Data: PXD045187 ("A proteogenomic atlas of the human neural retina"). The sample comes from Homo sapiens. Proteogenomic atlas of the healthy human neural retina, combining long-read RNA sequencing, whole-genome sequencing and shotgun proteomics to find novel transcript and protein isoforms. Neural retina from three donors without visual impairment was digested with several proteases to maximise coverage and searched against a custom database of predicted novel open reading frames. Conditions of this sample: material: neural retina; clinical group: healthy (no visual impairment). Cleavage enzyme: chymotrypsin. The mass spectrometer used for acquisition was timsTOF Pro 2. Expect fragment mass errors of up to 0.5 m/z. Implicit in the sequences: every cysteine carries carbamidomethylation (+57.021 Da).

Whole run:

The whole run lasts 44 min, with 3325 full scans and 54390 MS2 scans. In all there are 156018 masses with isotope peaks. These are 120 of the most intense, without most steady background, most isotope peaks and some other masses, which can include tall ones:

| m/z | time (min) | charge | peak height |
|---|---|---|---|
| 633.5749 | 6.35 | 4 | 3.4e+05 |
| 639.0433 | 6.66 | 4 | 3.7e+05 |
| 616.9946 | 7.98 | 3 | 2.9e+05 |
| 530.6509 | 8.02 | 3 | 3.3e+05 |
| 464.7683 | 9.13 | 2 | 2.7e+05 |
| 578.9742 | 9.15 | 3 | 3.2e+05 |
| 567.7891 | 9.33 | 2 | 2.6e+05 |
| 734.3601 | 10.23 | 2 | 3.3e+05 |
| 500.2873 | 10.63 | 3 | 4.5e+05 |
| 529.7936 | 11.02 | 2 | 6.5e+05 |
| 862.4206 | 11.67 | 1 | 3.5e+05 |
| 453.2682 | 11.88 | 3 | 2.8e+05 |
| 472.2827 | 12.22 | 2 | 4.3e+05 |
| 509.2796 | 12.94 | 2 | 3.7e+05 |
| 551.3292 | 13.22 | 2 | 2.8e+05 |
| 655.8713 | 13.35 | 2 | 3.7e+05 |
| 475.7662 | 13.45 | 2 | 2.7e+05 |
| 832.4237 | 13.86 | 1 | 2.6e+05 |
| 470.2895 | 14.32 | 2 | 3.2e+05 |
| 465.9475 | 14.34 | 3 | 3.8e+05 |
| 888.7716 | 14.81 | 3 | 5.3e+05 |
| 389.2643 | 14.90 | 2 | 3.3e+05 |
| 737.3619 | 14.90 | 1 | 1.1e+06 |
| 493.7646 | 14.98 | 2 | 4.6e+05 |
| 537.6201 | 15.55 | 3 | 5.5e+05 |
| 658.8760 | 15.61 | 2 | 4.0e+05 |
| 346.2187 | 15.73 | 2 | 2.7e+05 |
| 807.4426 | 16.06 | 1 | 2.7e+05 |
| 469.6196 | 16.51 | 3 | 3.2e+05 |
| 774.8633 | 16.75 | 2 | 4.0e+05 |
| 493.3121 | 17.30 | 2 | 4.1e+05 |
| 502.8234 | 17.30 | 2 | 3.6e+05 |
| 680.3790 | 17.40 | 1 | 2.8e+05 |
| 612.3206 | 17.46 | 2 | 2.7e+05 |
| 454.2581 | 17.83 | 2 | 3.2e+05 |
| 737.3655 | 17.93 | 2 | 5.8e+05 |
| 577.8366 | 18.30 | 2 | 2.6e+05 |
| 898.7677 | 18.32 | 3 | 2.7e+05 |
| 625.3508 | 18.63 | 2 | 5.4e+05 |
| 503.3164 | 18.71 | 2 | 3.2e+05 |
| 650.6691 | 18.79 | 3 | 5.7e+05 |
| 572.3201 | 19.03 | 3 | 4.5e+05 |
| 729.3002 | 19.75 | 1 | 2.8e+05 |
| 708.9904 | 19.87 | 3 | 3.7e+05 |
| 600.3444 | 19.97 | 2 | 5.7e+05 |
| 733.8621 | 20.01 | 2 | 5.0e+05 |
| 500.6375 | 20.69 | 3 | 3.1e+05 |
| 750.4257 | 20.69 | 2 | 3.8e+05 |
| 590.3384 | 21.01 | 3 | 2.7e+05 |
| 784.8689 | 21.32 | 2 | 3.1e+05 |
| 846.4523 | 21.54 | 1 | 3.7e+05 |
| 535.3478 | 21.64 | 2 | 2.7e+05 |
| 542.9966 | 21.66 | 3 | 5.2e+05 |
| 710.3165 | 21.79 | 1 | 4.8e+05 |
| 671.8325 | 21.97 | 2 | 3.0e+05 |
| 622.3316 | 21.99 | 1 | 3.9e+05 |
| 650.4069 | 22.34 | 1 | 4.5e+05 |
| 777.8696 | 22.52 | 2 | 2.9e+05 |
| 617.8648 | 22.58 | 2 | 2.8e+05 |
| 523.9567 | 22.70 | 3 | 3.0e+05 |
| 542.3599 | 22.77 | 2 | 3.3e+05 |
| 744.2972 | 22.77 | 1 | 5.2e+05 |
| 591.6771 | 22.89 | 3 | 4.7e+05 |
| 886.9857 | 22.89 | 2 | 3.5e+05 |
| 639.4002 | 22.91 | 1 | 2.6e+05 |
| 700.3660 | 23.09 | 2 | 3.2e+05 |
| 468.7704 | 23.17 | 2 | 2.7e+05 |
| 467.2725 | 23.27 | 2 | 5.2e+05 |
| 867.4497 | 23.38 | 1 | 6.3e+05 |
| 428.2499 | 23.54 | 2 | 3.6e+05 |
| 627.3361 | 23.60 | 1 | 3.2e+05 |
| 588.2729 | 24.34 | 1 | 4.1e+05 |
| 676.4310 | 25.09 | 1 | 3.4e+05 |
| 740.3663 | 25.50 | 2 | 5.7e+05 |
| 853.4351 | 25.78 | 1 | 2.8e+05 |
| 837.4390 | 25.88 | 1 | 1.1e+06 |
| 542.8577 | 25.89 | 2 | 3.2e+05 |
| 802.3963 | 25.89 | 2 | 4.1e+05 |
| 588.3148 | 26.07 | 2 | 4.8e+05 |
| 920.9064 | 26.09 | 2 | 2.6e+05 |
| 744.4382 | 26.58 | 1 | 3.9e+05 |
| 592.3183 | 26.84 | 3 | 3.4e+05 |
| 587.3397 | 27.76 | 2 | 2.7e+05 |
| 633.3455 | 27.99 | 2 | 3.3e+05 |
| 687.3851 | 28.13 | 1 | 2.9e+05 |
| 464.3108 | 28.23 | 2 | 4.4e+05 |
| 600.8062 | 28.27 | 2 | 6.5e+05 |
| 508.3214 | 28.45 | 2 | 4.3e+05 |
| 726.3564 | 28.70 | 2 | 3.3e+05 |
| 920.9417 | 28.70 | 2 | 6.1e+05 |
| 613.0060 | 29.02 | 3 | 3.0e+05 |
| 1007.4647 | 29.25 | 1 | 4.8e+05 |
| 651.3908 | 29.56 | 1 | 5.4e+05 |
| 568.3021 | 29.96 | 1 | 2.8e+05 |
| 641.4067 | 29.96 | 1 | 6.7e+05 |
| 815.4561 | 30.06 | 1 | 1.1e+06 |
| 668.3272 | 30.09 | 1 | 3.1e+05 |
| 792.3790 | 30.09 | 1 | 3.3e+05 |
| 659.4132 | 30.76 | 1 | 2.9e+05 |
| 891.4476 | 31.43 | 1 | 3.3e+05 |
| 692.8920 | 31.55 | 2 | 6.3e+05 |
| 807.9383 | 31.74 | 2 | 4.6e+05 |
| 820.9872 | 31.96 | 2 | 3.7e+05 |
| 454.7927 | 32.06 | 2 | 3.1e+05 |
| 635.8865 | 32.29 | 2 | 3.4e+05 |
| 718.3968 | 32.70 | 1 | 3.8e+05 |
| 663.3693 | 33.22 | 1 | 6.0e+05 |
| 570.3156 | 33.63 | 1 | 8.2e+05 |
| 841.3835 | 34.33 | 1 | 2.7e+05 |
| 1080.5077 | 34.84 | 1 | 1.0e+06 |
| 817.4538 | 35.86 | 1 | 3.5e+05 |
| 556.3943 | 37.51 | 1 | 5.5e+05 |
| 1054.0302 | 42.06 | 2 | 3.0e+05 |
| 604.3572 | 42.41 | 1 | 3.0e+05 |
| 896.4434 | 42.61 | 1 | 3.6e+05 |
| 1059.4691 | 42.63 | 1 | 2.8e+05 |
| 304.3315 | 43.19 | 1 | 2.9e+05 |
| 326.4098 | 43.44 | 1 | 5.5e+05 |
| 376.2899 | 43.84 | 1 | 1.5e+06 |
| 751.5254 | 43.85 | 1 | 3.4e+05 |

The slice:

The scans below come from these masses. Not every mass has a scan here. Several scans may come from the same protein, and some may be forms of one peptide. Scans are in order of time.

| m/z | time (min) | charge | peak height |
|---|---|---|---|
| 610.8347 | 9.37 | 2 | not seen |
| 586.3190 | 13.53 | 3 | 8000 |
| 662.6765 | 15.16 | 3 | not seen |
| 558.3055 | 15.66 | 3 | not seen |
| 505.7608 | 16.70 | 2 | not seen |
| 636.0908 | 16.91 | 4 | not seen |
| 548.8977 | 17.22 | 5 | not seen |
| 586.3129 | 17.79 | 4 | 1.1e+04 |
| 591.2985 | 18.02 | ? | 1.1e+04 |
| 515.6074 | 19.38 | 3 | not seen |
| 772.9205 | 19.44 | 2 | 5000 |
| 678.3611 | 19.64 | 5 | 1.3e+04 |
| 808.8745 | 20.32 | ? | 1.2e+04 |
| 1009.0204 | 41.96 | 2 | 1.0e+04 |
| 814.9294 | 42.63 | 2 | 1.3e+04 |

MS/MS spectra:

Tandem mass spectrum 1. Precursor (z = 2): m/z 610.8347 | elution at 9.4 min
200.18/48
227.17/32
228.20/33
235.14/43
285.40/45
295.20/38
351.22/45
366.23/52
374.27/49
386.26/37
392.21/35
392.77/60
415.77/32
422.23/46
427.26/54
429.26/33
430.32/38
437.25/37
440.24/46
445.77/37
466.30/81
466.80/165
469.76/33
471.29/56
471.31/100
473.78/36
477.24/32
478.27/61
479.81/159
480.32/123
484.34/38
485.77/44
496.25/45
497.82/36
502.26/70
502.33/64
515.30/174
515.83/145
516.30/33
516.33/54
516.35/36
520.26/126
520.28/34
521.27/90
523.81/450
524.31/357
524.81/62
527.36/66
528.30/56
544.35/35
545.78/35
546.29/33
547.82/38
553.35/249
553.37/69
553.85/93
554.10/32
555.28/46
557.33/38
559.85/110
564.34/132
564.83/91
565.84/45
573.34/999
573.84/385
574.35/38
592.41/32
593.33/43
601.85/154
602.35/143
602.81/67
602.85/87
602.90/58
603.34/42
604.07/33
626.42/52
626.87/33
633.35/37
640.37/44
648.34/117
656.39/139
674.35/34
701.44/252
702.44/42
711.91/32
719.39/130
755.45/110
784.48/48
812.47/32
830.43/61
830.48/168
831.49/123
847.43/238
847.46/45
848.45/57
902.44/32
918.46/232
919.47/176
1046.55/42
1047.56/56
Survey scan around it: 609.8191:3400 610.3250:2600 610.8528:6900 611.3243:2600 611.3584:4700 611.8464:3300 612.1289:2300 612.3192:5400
Likeliest peptide: DFKEKAQAKVG - 99%
What each peak is:
  573.34 y6
  701.44 y7
  830.48 y8
  479.81 y9(2+)
  553.35 y10(2+)
  520.26 b4
  648.34 b5
  719.39 b6
  847.43 b7
  918.46 b8
  1046.55 b9
  523.81 b9(2+)
  812.47 y8-H2O
  235.14 a2
  601.85 p-H2O(2+)

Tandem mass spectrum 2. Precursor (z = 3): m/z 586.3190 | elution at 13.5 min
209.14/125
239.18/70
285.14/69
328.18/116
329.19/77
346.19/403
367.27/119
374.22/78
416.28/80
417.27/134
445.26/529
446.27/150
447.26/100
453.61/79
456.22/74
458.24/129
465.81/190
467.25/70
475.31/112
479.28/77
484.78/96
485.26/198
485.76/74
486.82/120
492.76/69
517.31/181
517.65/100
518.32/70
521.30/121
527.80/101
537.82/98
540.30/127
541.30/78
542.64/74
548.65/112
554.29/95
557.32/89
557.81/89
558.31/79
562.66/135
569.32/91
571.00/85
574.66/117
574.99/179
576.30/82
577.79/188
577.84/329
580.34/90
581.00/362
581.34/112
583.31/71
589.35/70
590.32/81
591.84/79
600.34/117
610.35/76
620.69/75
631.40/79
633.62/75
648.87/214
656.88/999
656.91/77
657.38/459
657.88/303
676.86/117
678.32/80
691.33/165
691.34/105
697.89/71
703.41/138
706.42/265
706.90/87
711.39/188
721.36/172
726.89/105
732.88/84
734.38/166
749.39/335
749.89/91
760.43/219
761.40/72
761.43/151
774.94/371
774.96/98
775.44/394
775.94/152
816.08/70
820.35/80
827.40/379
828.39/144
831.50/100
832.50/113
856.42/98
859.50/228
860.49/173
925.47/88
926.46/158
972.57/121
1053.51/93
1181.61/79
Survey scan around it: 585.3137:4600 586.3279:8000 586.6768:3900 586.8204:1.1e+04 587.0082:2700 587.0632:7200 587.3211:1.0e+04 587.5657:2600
Likeliest peptide: AHHVPGGGNVKIDSQKL - 99%
What each peak is:
  475.31 y4
  590.32 y5
  703.41 y6
  831.50 y7
  465.81 y8(2+)
  656.88 y13(2+)
  706.42 y14(2+)
  774.94 y15(2+)
  209.14 b2
  346.19 b3
  445.26 b4
  827.40 b9
  926.46 b10
  527.80 b11(2+)
  749.39 b15(2+)
  458.24 y4-NH3
  328.18 b3-H2O
  581.34 b6-H2O
  446.27 b4 13C
  828.39 b9 13C

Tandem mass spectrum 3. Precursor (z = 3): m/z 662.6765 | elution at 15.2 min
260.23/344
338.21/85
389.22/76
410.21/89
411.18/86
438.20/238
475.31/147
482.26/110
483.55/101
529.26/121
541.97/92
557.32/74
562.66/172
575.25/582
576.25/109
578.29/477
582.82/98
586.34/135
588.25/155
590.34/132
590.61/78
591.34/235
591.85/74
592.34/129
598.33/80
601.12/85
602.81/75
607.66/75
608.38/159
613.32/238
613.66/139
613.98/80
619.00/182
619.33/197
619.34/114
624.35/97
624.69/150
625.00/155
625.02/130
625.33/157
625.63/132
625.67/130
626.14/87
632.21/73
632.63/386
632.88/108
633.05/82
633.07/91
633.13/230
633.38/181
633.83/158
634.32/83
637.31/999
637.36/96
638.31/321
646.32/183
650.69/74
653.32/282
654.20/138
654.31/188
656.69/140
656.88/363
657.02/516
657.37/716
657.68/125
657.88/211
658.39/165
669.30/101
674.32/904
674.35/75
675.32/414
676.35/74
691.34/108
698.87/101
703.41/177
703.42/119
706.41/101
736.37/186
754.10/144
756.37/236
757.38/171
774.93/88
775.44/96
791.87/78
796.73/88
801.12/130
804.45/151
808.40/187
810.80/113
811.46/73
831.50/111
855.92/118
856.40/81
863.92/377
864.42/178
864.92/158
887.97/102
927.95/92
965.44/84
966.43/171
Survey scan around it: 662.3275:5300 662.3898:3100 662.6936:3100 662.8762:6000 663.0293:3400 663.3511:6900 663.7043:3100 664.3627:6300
Compared with scan 2, this peptide measures about 229.07 Da heavier. The peaks in common include that scan's y4, y5, y6, y7, y14(2+) and y15(2+). Shifted by that mass, divided by the ion's charge: that scan's b2 to 438.20 (b4 here), b3 to 575.25 (b5 here), b4 to 674.32 (b6 here), b15(2+) to 863.92 (b17(2+) here).
Likeliest peptide: DNAHHVPGGGNVKIDSQKL - 99%
What each peak is:
  260.23 y2
  475.31 y4
  590.34 y5
  703.41 y6
  831.50 y7
  608.38 y12(2+)
  706.41 y14(2+)
  774.93 y15(2+)
  438.20 b4
  575.25 b5
  674.32 b6
  578.29 b12(2+)
  698.87 b14(2+)
  756.37 b15(2+)
  863.92 b17(2+)
  927.95 b18(2+)
  557.32 b5-H2O
  811.46 b8-NH3
  576.25 b5 13C

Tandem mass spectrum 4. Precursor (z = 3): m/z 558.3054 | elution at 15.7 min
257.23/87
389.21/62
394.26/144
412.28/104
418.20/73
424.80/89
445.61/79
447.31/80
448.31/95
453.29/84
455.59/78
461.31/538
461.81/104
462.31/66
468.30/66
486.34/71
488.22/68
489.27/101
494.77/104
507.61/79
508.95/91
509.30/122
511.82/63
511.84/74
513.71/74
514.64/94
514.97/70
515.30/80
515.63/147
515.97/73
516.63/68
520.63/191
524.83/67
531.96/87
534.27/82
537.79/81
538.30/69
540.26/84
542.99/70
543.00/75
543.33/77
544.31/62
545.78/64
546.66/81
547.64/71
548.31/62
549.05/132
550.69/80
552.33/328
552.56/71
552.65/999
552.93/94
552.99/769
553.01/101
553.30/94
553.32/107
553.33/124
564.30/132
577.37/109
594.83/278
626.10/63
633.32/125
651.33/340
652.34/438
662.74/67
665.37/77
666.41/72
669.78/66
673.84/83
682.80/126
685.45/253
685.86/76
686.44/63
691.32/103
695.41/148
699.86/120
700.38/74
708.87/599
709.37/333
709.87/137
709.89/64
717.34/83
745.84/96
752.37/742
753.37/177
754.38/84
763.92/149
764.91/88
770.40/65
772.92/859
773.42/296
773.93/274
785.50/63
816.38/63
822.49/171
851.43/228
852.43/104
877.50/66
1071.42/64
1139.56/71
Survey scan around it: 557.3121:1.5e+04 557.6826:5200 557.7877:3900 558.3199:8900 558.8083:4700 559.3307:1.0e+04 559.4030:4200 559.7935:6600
Likeliest peptide: KKIDLSHVTSKCGSL - 99%
What each peak is:
  564.30 y5
  651.33 y6
  752.37 y7
  851.43 y8
  494.77 y9(2+)
  538.30 y10(2+)
  594.83 y11(2+)
  652.34 y12(2+)
  708.87 y13(2+)
  772.92 y14(2+)
  257.23 b2
  685.45 b6
  822.49 b7
  461.31 b8(2+)
  511.84 b9(2+)
  418.20 y4-H2O
  633.32 y6-H2O
  468.30 b4-NH3
  699.86 b12(2+) or y13-H2O(2+)
  552.65 p-H2O(3+)
  753.37 y7 13C
  852.43 y8 13C

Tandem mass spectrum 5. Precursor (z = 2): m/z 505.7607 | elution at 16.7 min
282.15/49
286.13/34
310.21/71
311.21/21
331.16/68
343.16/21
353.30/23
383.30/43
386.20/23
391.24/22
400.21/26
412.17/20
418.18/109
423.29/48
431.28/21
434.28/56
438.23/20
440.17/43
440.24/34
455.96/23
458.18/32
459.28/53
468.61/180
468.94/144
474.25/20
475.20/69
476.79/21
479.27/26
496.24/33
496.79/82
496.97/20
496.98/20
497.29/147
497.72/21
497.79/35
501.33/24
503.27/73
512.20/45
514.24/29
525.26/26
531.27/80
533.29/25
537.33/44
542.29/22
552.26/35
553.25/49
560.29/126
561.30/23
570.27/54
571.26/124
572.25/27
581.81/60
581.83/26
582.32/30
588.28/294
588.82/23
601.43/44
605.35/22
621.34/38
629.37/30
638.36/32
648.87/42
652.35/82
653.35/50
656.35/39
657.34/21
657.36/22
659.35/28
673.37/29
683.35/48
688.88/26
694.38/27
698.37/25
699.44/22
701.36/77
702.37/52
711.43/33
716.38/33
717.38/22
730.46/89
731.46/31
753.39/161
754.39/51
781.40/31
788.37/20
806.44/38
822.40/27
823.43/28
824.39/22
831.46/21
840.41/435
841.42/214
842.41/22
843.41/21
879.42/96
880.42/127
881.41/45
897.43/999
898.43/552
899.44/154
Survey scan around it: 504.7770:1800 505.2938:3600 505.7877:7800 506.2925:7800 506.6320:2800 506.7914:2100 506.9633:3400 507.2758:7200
Likeliest peptide: IGSTDNIKY - 99%
What each peak is:
  310.21 y2
  423.29 y3
  537.33 y4
  652.35 y5
  753.39 y6
  840.41 y7
  897.43 y8
  474.25 b5
  588.28 b6
  701.36 b7
  822.40 y7-H2O
  823.43 y7-NH3
  879.42 y8-H2O
  880.42 y8-NH3
  570.27 b6-H2O
  571.26 b6-NH3
  683.35 b7-H2O
  560.29 a6
  496.79 p-H2O(2+)
  572.25 b6-NH3 13C
  754.39 y6 13C
  841.42 y7 13C
  881.41 y8-NH3 13C
  898.43 y8 13C

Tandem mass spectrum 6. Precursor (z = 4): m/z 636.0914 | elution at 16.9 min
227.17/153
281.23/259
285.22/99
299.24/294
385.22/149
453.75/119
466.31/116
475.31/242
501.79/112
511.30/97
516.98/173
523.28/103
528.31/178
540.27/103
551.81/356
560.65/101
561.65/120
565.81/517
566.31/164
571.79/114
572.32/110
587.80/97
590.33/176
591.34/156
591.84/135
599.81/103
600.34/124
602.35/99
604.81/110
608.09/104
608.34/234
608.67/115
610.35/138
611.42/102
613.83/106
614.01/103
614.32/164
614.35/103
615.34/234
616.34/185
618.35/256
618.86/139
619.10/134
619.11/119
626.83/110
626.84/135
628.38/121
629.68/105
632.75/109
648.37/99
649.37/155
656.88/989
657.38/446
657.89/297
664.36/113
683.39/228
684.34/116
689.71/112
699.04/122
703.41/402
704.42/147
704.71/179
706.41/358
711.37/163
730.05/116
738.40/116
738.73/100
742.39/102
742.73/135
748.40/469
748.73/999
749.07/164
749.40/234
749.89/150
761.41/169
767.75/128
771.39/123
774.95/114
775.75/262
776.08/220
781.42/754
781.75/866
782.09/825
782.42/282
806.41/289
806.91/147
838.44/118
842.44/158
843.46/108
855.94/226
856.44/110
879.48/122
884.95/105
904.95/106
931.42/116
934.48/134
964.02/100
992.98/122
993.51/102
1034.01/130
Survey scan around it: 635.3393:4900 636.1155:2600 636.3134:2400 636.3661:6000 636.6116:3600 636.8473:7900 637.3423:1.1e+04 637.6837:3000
Compared with scan 3, the neutral mass is about 555.33 Da heavier. Shared peaks include that scan's y4, y5, y6, y14(2+) and y15(2+). Shifted by that mass, divided by the ion's charge: that scan's b12(2+) to 855.94 (b18(2+) here).
Likeliest peptide: AKVGSLDNAHHVPGGGNVKIDSQKL - 99%
What each peak is:
  475.31 y4
  590.33 y5
  703.41 y6
  656.88 y13(2+)
  706.41 y14(2+)
  774.95 y15(2+)
  748.73 y22(3+)
  781.75 y23(3+)
  299.24 b3
  856.44 b9
  565.81 b11(2+)
  615.34 b12(2+)
  806.41 b17(2+)
  855.94 b18(2+)
  281.23 b3-H2O
  993.51 b10 or y19(2+)
  704.42 y6 13C

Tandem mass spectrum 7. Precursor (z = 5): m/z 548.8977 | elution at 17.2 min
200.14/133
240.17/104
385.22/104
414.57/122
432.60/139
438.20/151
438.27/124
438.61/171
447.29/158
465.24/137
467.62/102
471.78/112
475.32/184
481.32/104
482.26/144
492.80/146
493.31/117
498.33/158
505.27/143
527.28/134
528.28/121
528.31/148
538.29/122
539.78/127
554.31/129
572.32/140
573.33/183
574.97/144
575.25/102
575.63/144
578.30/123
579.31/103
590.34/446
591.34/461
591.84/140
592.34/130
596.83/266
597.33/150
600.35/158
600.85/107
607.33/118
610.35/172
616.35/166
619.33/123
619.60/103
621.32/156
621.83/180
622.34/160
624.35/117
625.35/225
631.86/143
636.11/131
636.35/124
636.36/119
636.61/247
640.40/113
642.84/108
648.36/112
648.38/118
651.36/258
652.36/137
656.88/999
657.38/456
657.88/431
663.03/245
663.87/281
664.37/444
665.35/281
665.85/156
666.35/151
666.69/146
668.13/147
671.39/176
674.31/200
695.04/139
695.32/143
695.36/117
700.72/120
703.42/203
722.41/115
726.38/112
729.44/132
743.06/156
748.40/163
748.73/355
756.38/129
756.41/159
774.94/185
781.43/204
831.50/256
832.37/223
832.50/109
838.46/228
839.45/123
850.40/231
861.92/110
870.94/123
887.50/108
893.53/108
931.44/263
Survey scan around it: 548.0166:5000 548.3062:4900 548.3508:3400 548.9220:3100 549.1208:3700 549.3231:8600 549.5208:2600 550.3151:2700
Against scan 6, this peptide measures about 199.12 Da heavier. Shared peaks include that scan's y4, y5, y6, y13(2+), y15(2+) and y22(3+). Moved by the same mass: scan 6's b3 to 498.33 (b5 here).
Likeliest peptide: AQAKVGSLDNAHHVPGGGNVKIDSQKL - 99%
What each peak is:
  475.32 y4
  590.34 y5
  703.42 y6
  831.50 y7
  656.88 y13(2+)
  774.94 y15(2+)
  748.73 y22(3+)
  498.33 b5

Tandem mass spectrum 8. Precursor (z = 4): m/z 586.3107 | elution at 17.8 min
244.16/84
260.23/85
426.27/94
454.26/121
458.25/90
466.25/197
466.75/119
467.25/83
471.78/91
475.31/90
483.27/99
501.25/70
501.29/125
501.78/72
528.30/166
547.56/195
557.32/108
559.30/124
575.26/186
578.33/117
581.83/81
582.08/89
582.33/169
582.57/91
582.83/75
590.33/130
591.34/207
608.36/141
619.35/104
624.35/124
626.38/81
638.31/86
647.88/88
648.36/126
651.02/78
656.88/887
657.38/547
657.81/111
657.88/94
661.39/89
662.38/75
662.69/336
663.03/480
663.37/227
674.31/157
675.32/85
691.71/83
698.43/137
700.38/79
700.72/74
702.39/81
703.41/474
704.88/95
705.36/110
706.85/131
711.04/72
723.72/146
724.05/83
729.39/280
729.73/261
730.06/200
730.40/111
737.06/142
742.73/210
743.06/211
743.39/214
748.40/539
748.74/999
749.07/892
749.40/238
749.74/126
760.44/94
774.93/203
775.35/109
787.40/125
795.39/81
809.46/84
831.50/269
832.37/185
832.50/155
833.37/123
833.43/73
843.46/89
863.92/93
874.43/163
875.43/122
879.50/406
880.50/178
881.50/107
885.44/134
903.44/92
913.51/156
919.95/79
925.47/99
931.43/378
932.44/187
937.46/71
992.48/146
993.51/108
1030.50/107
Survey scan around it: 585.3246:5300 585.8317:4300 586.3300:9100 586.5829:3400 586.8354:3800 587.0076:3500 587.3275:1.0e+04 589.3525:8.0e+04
Compared with scan 6, the neutral mass is about 199.12 Da lighter. Shared peaks include that scan's y4, y5, y6, y13(2+), y15(2+) and y22(3+).
Likeliest peptide: VGSLDNAHHVPGGGNVKIDSQKL - 99%
What each peak is:
  260.23 y2
  475.31 y4
  590.33 y5
  703.41 y6
  831.50 y7
  608.36 y12(2+)
  656.88 y13(2+)
  774.93 y15(2+)
  843.46 y16(2+)
  663.03 y19(3+)
  700.38 y20(3+)
  748.74 y22(3+)
  244.16 b3
  931.43 b9
  1030.50 b10
  458.25 y4-NH3
  454.26 b5-H2O
  706.85 b15(2+) or y14(2+)
  913.51 y8-NH3 or b9-H2O
  832.37 y7 13C
  932.44 b9 13C

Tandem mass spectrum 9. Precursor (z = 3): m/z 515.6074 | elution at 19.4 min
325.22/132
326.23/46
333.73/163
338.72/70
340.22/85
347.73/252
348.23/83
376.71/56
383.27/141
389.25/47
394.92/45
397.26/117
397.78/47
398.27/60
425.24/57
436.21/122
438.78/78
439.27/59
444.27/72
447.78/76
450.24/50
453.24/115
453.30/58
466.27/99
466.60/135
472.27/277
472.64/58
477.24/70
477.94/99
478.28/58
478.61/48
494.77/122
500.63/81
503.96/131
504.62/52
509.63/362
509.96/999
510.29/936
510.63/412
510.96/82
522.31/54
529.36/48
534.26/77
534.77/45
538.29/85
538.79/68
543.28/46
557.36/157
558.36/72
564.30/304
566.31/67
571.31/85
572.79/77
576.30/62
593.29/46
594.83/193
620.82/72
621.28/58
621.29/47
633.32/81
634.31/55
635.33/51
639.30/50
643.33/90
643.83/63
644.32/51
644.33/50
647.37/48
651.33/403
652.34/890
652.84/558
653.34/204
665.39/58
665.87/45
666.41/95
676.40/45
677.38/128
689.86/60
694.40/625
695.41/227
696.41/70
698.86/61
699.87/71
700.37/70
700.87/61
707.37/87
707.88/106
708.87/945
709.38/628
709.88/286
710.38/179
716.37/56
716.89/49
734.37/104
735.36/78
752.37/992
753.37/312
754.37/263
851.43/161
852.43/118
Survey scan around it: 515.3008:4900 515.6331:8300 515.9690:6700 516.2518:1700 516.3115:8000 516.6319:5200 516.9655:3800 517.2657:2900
Against scan 4, this peptide measures about 128.09 Da lighter. Shared peaks include that scan's y6, y7, y8, y9(2+), y10(2+), y11(2+), y12(2+) and y13(2+). Shifted by that mass: scan 4's b6 to 557.36 (b5 here), b7 to 694.40 (b6 here).
Likeliest peptide: KIDLSHVTSKCGSL - 99%
What each peak is:
  436.21 y4
  564.30 y5
  651.33 y6
  752.37 y7
  851.43 y8
  494.77 y9(2+)
  538.29 y10(2+)
  594.83 y11(2+)
  652.34 y12(2+)
  708.87 y13(2+)
  557.36 b5
  694.40 b6
  347.73 b6(2+)
  707.37 b13(2+)
  633.32 y6-H2O
  340.22 b3-NH3
  453.30 b4-NH3
  676.40 b6-H2O
  677.38 b6-NH3
  666.41 a6
  509.96 p-H2O(3+)
  558.36 b5 13C
  695.41 b6 13C
  753.37 y7 13C

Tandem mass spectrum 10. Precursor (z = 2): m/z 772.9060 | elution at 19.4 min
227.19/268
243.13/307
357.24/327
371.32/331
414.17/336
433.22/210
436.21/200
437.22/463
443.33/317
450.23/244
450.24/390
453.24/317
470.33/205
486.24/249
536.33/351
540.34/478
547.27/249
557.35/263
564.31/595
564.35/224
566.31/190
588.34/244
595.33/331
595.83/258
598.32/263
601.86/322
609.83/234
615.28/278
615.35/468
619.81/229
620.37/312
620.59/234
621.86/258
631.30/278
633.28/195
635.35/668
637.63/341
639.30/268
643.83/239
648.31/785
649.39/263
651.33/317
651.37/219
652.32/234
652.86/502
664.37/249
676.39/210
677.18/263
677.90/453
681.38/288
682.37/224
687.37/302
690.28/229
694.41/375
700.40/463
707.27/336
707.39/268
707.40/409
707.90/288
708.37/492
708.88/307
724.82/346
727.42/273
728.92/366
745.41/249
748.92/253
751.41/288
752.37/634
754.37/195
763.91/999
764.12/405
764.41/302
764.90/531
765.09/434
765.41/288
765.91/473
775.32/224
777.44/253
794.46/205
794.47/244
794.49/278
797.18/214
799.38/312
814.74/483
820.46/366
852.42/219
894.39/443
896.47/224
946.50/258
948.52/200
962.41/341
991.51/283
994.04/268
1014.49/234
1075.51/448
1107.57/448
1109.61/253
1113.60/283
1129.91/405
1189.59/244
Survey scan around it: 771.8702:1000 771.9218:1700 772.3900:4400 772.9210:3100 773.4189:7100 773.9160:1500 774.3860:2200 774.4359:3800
The same neutral mass as scan 9, in a different charge state and at about the same time. Shared peaks include scan 9's b5, b6, y4, y5, y6, y7 and y13(2+).
Likeliest peptide: KIDLSHVTSKCGSL - 99%
What each peak is:
  436.21 y4
  564.31 y5
  651.33 y6
  752.37 y7
  1075.51 y10
  708.88 y13(2+)
  357.24 b3
  470.33 b4
  557.35 b5
  694.41 b6
  1109.61 b10
  547.27 y5-NH3
  633.28 y6-H2O
  453.24 b4-NH3
  540.34 b5-NH3
  676.39 b6-H2O
  763.91 p-H2O(2+)

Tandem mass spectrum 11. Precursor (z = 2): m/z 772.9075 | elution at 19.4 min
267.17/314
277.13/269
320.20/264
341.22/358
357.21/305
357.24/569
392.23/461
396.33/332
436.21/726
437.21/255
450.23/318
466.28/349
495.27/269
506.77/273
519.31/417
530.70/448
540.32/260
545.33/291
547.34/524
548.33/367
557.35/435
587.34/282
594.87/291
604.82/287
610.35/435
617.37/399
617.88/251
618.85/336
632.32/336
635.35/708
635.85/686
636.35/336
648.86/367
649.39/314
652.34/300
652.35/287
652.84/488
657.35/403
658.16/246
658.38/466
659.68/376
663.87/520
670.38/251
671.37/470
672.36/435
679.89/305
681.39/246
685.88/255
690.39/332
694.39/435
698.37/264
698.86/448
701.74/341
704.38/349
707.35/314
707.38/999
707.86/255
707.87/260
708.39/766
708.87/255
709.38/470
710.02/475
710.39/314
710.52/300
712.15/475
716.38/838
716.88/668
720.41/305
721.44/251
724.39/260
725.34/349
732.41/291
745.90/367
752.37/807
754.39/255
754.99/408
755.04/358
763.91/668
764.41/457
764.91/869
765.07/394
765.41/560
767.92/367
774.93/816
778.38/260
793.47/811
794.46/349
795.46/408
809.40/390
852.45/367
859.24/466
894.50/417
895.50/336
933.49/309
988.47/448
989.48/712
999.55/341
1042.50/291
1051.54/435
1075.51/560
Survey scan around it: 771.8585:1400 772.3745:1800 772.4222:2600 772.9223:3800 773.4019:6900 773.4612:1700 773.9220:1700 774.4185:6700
Same neutral mass as scan 9, at another charge and at about the same time. Recurring here: that scan's b5, b6, y4, y7, y11(2+) and y12(2+).
Likeliest peptide: KIDLSHVTSKCGSL - 99%
What each peak is:
  436.21 y4
  752.37 y7
  988.47 y9
  1075.51 y10
  594.87 y11(2+)
  652.34 y12(2+)
  357.24 b3
  557.35 b5
  694.39 b6
  793.47 b7
  894.50 b8
  540.32 b5-NH3
  763.91 p-H2O(2+)
  437.21 y4 13C
  794.46 b7 13C

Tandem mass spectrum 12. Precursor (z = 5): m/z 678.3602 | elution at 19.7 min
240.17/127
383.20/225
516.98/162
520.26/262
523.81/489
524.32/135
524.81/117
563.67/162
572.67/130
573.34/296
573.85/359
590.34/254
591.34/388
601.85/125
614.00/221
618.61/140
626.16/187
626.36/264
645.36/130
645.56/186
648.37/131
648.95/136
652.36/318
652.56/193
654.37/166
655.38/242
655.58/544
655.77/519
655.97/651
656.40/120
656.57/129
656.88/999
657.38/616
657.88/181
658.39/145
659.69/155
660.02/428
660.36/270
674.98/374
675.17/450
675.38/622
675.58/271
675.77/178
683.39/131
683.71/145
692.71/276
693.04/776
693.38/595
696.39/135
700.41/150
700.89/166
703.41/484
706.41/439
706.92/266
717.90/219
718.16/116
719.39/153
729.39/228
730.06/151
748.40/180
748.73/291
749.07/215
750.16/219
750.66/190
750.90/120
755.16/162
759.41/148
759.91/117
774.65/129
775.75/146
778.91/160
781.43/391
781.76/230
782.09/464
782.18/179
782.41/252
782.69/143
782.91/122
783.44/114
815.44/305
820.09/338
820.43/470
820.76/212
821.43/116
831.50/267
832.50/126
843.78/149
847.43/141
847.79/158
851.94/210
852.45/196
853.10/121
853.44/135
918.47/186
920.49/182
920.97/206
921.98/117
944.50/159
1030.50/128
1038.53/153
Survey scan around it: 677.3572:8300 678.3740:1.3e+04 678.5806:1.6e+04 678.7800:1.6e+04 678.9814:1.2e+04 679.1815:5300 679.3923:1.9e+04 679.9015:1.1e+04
Compared with scan 7, this peptide measures about 647.31 Da heavier. Recurring here: that scan's y5, y6 and y7.
Likeliest peptide: DFKEKAQAKVGSLDNAHHVPGGGNVKIDSQKL - 99%
What each peak is:
  590.34 y5
  703.41 y6
  831.50 y7
  706.41 y14(2+)
  781.43 y23(3+)
  520.26 b4
  648.37 b5
  719.39 b6
  847.43 b7
  918.47 b8
  523.81 b9(2+)
  645.56 b12(2+)
  851.94 b16(2+)
  920.49 b17(2+)
  660.02 b18(3+)
  1038.53 b19(2+)
  820.43 b24(3+)
  573.34 b10(2+) or y5-NH3
  656.88 y13(2+) or y19-H2O(3+)
  674.98 p-H2O(5+)
  832.50 y7 13C

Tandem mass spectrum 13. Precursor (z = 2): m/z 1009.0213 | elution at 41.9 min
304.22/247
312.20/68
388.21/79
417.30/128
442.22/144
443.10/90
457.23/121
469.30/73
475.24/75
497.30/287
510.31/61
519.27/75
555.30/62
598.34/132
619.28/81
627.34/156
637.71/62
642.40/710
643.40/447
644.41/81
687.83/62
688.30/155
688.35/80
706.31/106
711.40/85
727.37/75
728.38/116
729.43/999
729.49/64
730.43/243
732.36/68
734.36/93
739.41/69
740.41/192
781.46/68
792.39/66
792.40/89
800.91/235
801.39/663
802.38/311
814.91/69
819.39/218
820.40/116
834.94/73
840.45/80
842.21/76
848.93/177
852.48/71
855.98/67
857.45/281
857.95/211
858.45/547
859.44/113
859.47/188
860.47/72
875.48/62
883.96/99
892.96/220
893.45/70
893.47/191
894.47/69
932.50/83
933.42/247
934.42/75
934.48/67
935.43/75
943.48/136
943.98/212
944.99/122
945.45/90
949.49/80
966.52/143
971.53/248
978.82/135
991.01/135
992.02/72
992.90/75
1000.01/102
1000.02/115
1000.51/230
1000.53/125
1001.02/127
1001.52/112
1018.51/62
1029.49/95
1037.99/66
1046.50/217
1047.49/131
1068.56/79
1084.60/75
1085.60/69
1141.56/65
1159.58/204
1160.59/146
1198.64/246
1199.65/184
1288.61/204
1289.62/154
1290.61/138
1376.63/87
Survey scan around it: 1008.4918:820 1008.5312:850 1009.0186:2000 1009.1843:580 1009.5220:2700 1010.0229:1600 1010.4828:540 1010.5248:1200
Likeliest peptide: SNVSSSGSINLLESPQLATL - 99%
What each peak is:
  304.22 y3
  417.30 y4
  642.40 y6
  729.43 y7
  858.45 y8
  971.53 y9
  1084.60 y10
  1198.64 y11
  388.21 b4
  475.24 b5
  619.28 b7
  706.31 b8
  819.39 b9
  933.42 b10
  1046.50 b11
  1159.58 b12
  1288.61 b13
  711.40 y7-H2O
  840.45 y8-H2O
  457.23 b5-H2O
  688.30 b8-H2O
  801.39 b9-H2O
  1029.49 b11-NH3
  1141.56 b12-H2O
  1018.51 a11
  1000.02 p-H2O(2+)
  802.38 b9-H2O 13C
  820.40 b9 13C
  859.44 y8 13C
  934.42 b10 13C
  1047.49 b11 13C
  1160.59 b12 13C
  1199.65 y11 13C
  1289.62 b13 13C

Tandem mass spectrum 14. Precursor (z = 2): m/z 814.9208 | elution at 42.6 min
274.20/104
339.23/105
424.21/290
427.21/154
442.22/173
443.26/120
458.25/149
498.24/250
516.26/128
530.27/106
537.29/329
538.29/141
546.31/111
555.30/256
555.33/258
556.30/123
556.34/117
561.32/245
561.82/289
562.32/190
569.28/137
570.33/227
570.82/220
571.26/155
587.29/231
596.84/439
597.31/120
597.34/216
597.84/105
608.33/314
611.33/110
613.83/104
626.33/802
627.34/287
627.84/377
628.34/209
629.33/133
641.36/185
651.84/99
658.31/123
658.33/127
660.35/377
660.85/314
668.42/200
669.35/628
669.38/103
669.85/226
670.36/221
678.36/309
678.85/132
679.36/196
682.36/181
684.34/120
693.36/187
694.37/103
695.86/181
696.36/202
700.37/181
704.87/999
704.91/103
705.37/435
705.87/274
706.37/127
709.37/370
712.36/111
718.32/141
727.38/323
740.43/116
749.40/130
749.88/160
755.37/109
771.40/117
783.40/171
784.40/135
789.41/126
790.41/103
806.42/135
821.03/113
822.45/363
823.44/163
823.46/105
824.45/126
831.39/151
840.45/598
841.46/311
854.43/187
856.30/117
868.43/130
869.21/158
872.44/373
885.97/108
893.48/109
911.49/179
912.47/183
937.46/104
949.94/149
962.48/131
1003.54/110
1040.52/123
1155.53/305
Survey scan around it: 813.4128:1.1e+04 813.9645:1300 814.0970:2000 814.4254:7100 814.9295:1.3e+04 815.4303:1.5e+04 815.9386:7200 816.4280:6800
Likeliest peptide: ESPQLATLAEDVTAAL - 99%
What each peak is:
  274.20 y3
  718.32 y7
  789.41 y8
  1003.54 y10
  442.22 b4
  555.33 b5
  626.33 b6
  727.38 b7
  840.45 b8
  911.49 b9
  1040.52 b10
  1155.53 b11
  700.37 y7-H2O
  771.40 y8-H2O
  424.21 b4-H2O
  537.29 b5-H2O
  608.33 b6-H2O
  709.37 b7-H2O
  822.45 b8-H2O
  893.48 b9-H2O
  556.30 b5 13C
  627.34 b6 13C
  841.46 b8 13C

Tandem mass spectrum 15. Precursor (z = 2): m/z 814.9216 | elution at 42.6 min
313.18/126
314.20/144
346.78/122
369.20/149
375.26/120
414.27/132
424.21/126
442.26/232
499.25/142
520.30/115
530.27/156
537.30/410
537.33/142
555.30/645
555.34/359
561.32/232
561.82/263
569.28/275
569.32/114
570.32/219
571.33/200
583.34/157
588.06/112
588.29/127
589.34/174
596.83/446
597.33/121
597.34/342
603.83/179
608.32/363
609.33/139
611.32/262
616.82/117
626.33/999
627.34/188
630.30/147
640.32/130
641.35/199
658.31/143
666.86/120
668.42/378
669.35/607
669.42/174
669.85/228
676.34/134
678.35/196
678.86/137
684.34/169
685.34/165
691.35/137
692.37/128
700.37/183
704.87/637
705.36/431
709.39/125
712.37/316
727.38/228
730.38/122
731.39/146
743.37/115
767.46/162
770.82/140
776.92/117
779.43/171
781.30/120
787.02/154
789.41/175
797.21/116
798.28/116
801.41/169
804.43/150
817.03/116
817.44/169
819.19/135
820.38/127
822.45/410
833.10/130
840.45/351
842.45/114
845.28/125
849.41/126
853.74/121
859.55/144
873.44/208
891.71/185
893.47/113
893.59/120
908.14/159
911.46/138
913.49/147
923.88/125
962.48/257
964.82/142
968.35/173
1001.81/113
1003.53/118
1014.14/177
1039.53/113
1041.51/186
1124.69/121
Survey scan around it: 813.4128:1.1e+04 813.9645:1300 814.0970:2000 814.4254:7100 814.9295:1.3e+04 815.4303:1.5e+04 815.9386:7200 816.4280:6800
The same precursor as scan 14 and at about the same time. The peaks in common include scan 14's b4, b5, b6, b7, b8, b9, y8 and y10.
Likeliest peptide: ESPQLATLAEDVTAAL - 99%
What each peak is:
  375.26 y4
  589.34 y6
  789.41 y8
  1003.53 y10
  314.20 b3
  442.26 b4
  555.30 b5
  626.33 b6
  727.38 b7
  840.45 b8
  911.46 b9
  700.37 y7-H2O
  424.21 b4-H2O
  537.30 b5-H2O
  608.32 b6-H2O
  709.39 b7-H2O
  822.45 b8-H2O
  893.47 b9-H2O
  627.34 b6 13C

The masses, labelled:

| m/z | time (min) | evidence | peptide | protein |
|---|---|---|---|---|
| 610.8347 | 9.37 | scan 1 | DFKEKAQAKVG | MAP2 |
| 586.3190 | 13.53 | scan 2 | AHHVPGGGNVKIDSQKL | MAP2 |
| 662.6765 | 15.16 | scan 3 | DNAHHVPGGGNVKIDSQKL | MAP2 |
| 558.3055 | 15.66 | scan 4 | KKIDLSHVTSKCGSL | MAP2 |
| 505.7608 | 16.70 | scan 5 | IGSTDNIKY | MAP2 |
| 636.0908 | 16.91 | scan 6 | AKVGSLDNAHHVPGGGNVKIDSQKL | MAP2 |
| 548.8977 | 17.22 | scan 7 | AQAKVGSLDNAHHVPGGGNVKIDSQKL | MAP2 |
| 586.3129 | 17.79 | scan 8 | VGSLDNAHHVPGGGNVKIDSQKL | MAP2 |
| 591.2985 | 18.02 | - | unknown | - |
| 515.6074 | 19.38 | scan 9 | KIDLSHVTSKCGSL | MAP2 |
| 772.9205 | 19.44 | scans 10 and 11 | KIDLSHVTSKCGSL | MAP2 |
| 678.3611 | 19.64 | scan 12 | DFKEKAQAKVGSLDNAHHVPGGGNVKIDSQKL | MAP2 |
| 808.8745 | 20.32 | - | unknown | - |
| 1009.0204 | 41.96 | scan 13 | SNVSSSGSINLLESPQLATL | MAP2 |
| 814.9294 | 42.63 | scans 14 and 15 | ESPQLATLAEDVTAAL | MAP2 |

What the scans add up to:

- Scans 1, 2, 3, 4, 5, 6, 7, 8, 9, 10, 11, 12, 13, 14 and 15: 12 peptides of Microtubule-associated protein 2 (MAP2, P11137). These scans cover residues 1677-1685, 1697-1711, 1731-1762 and 1795-1822 of its 1827 residues.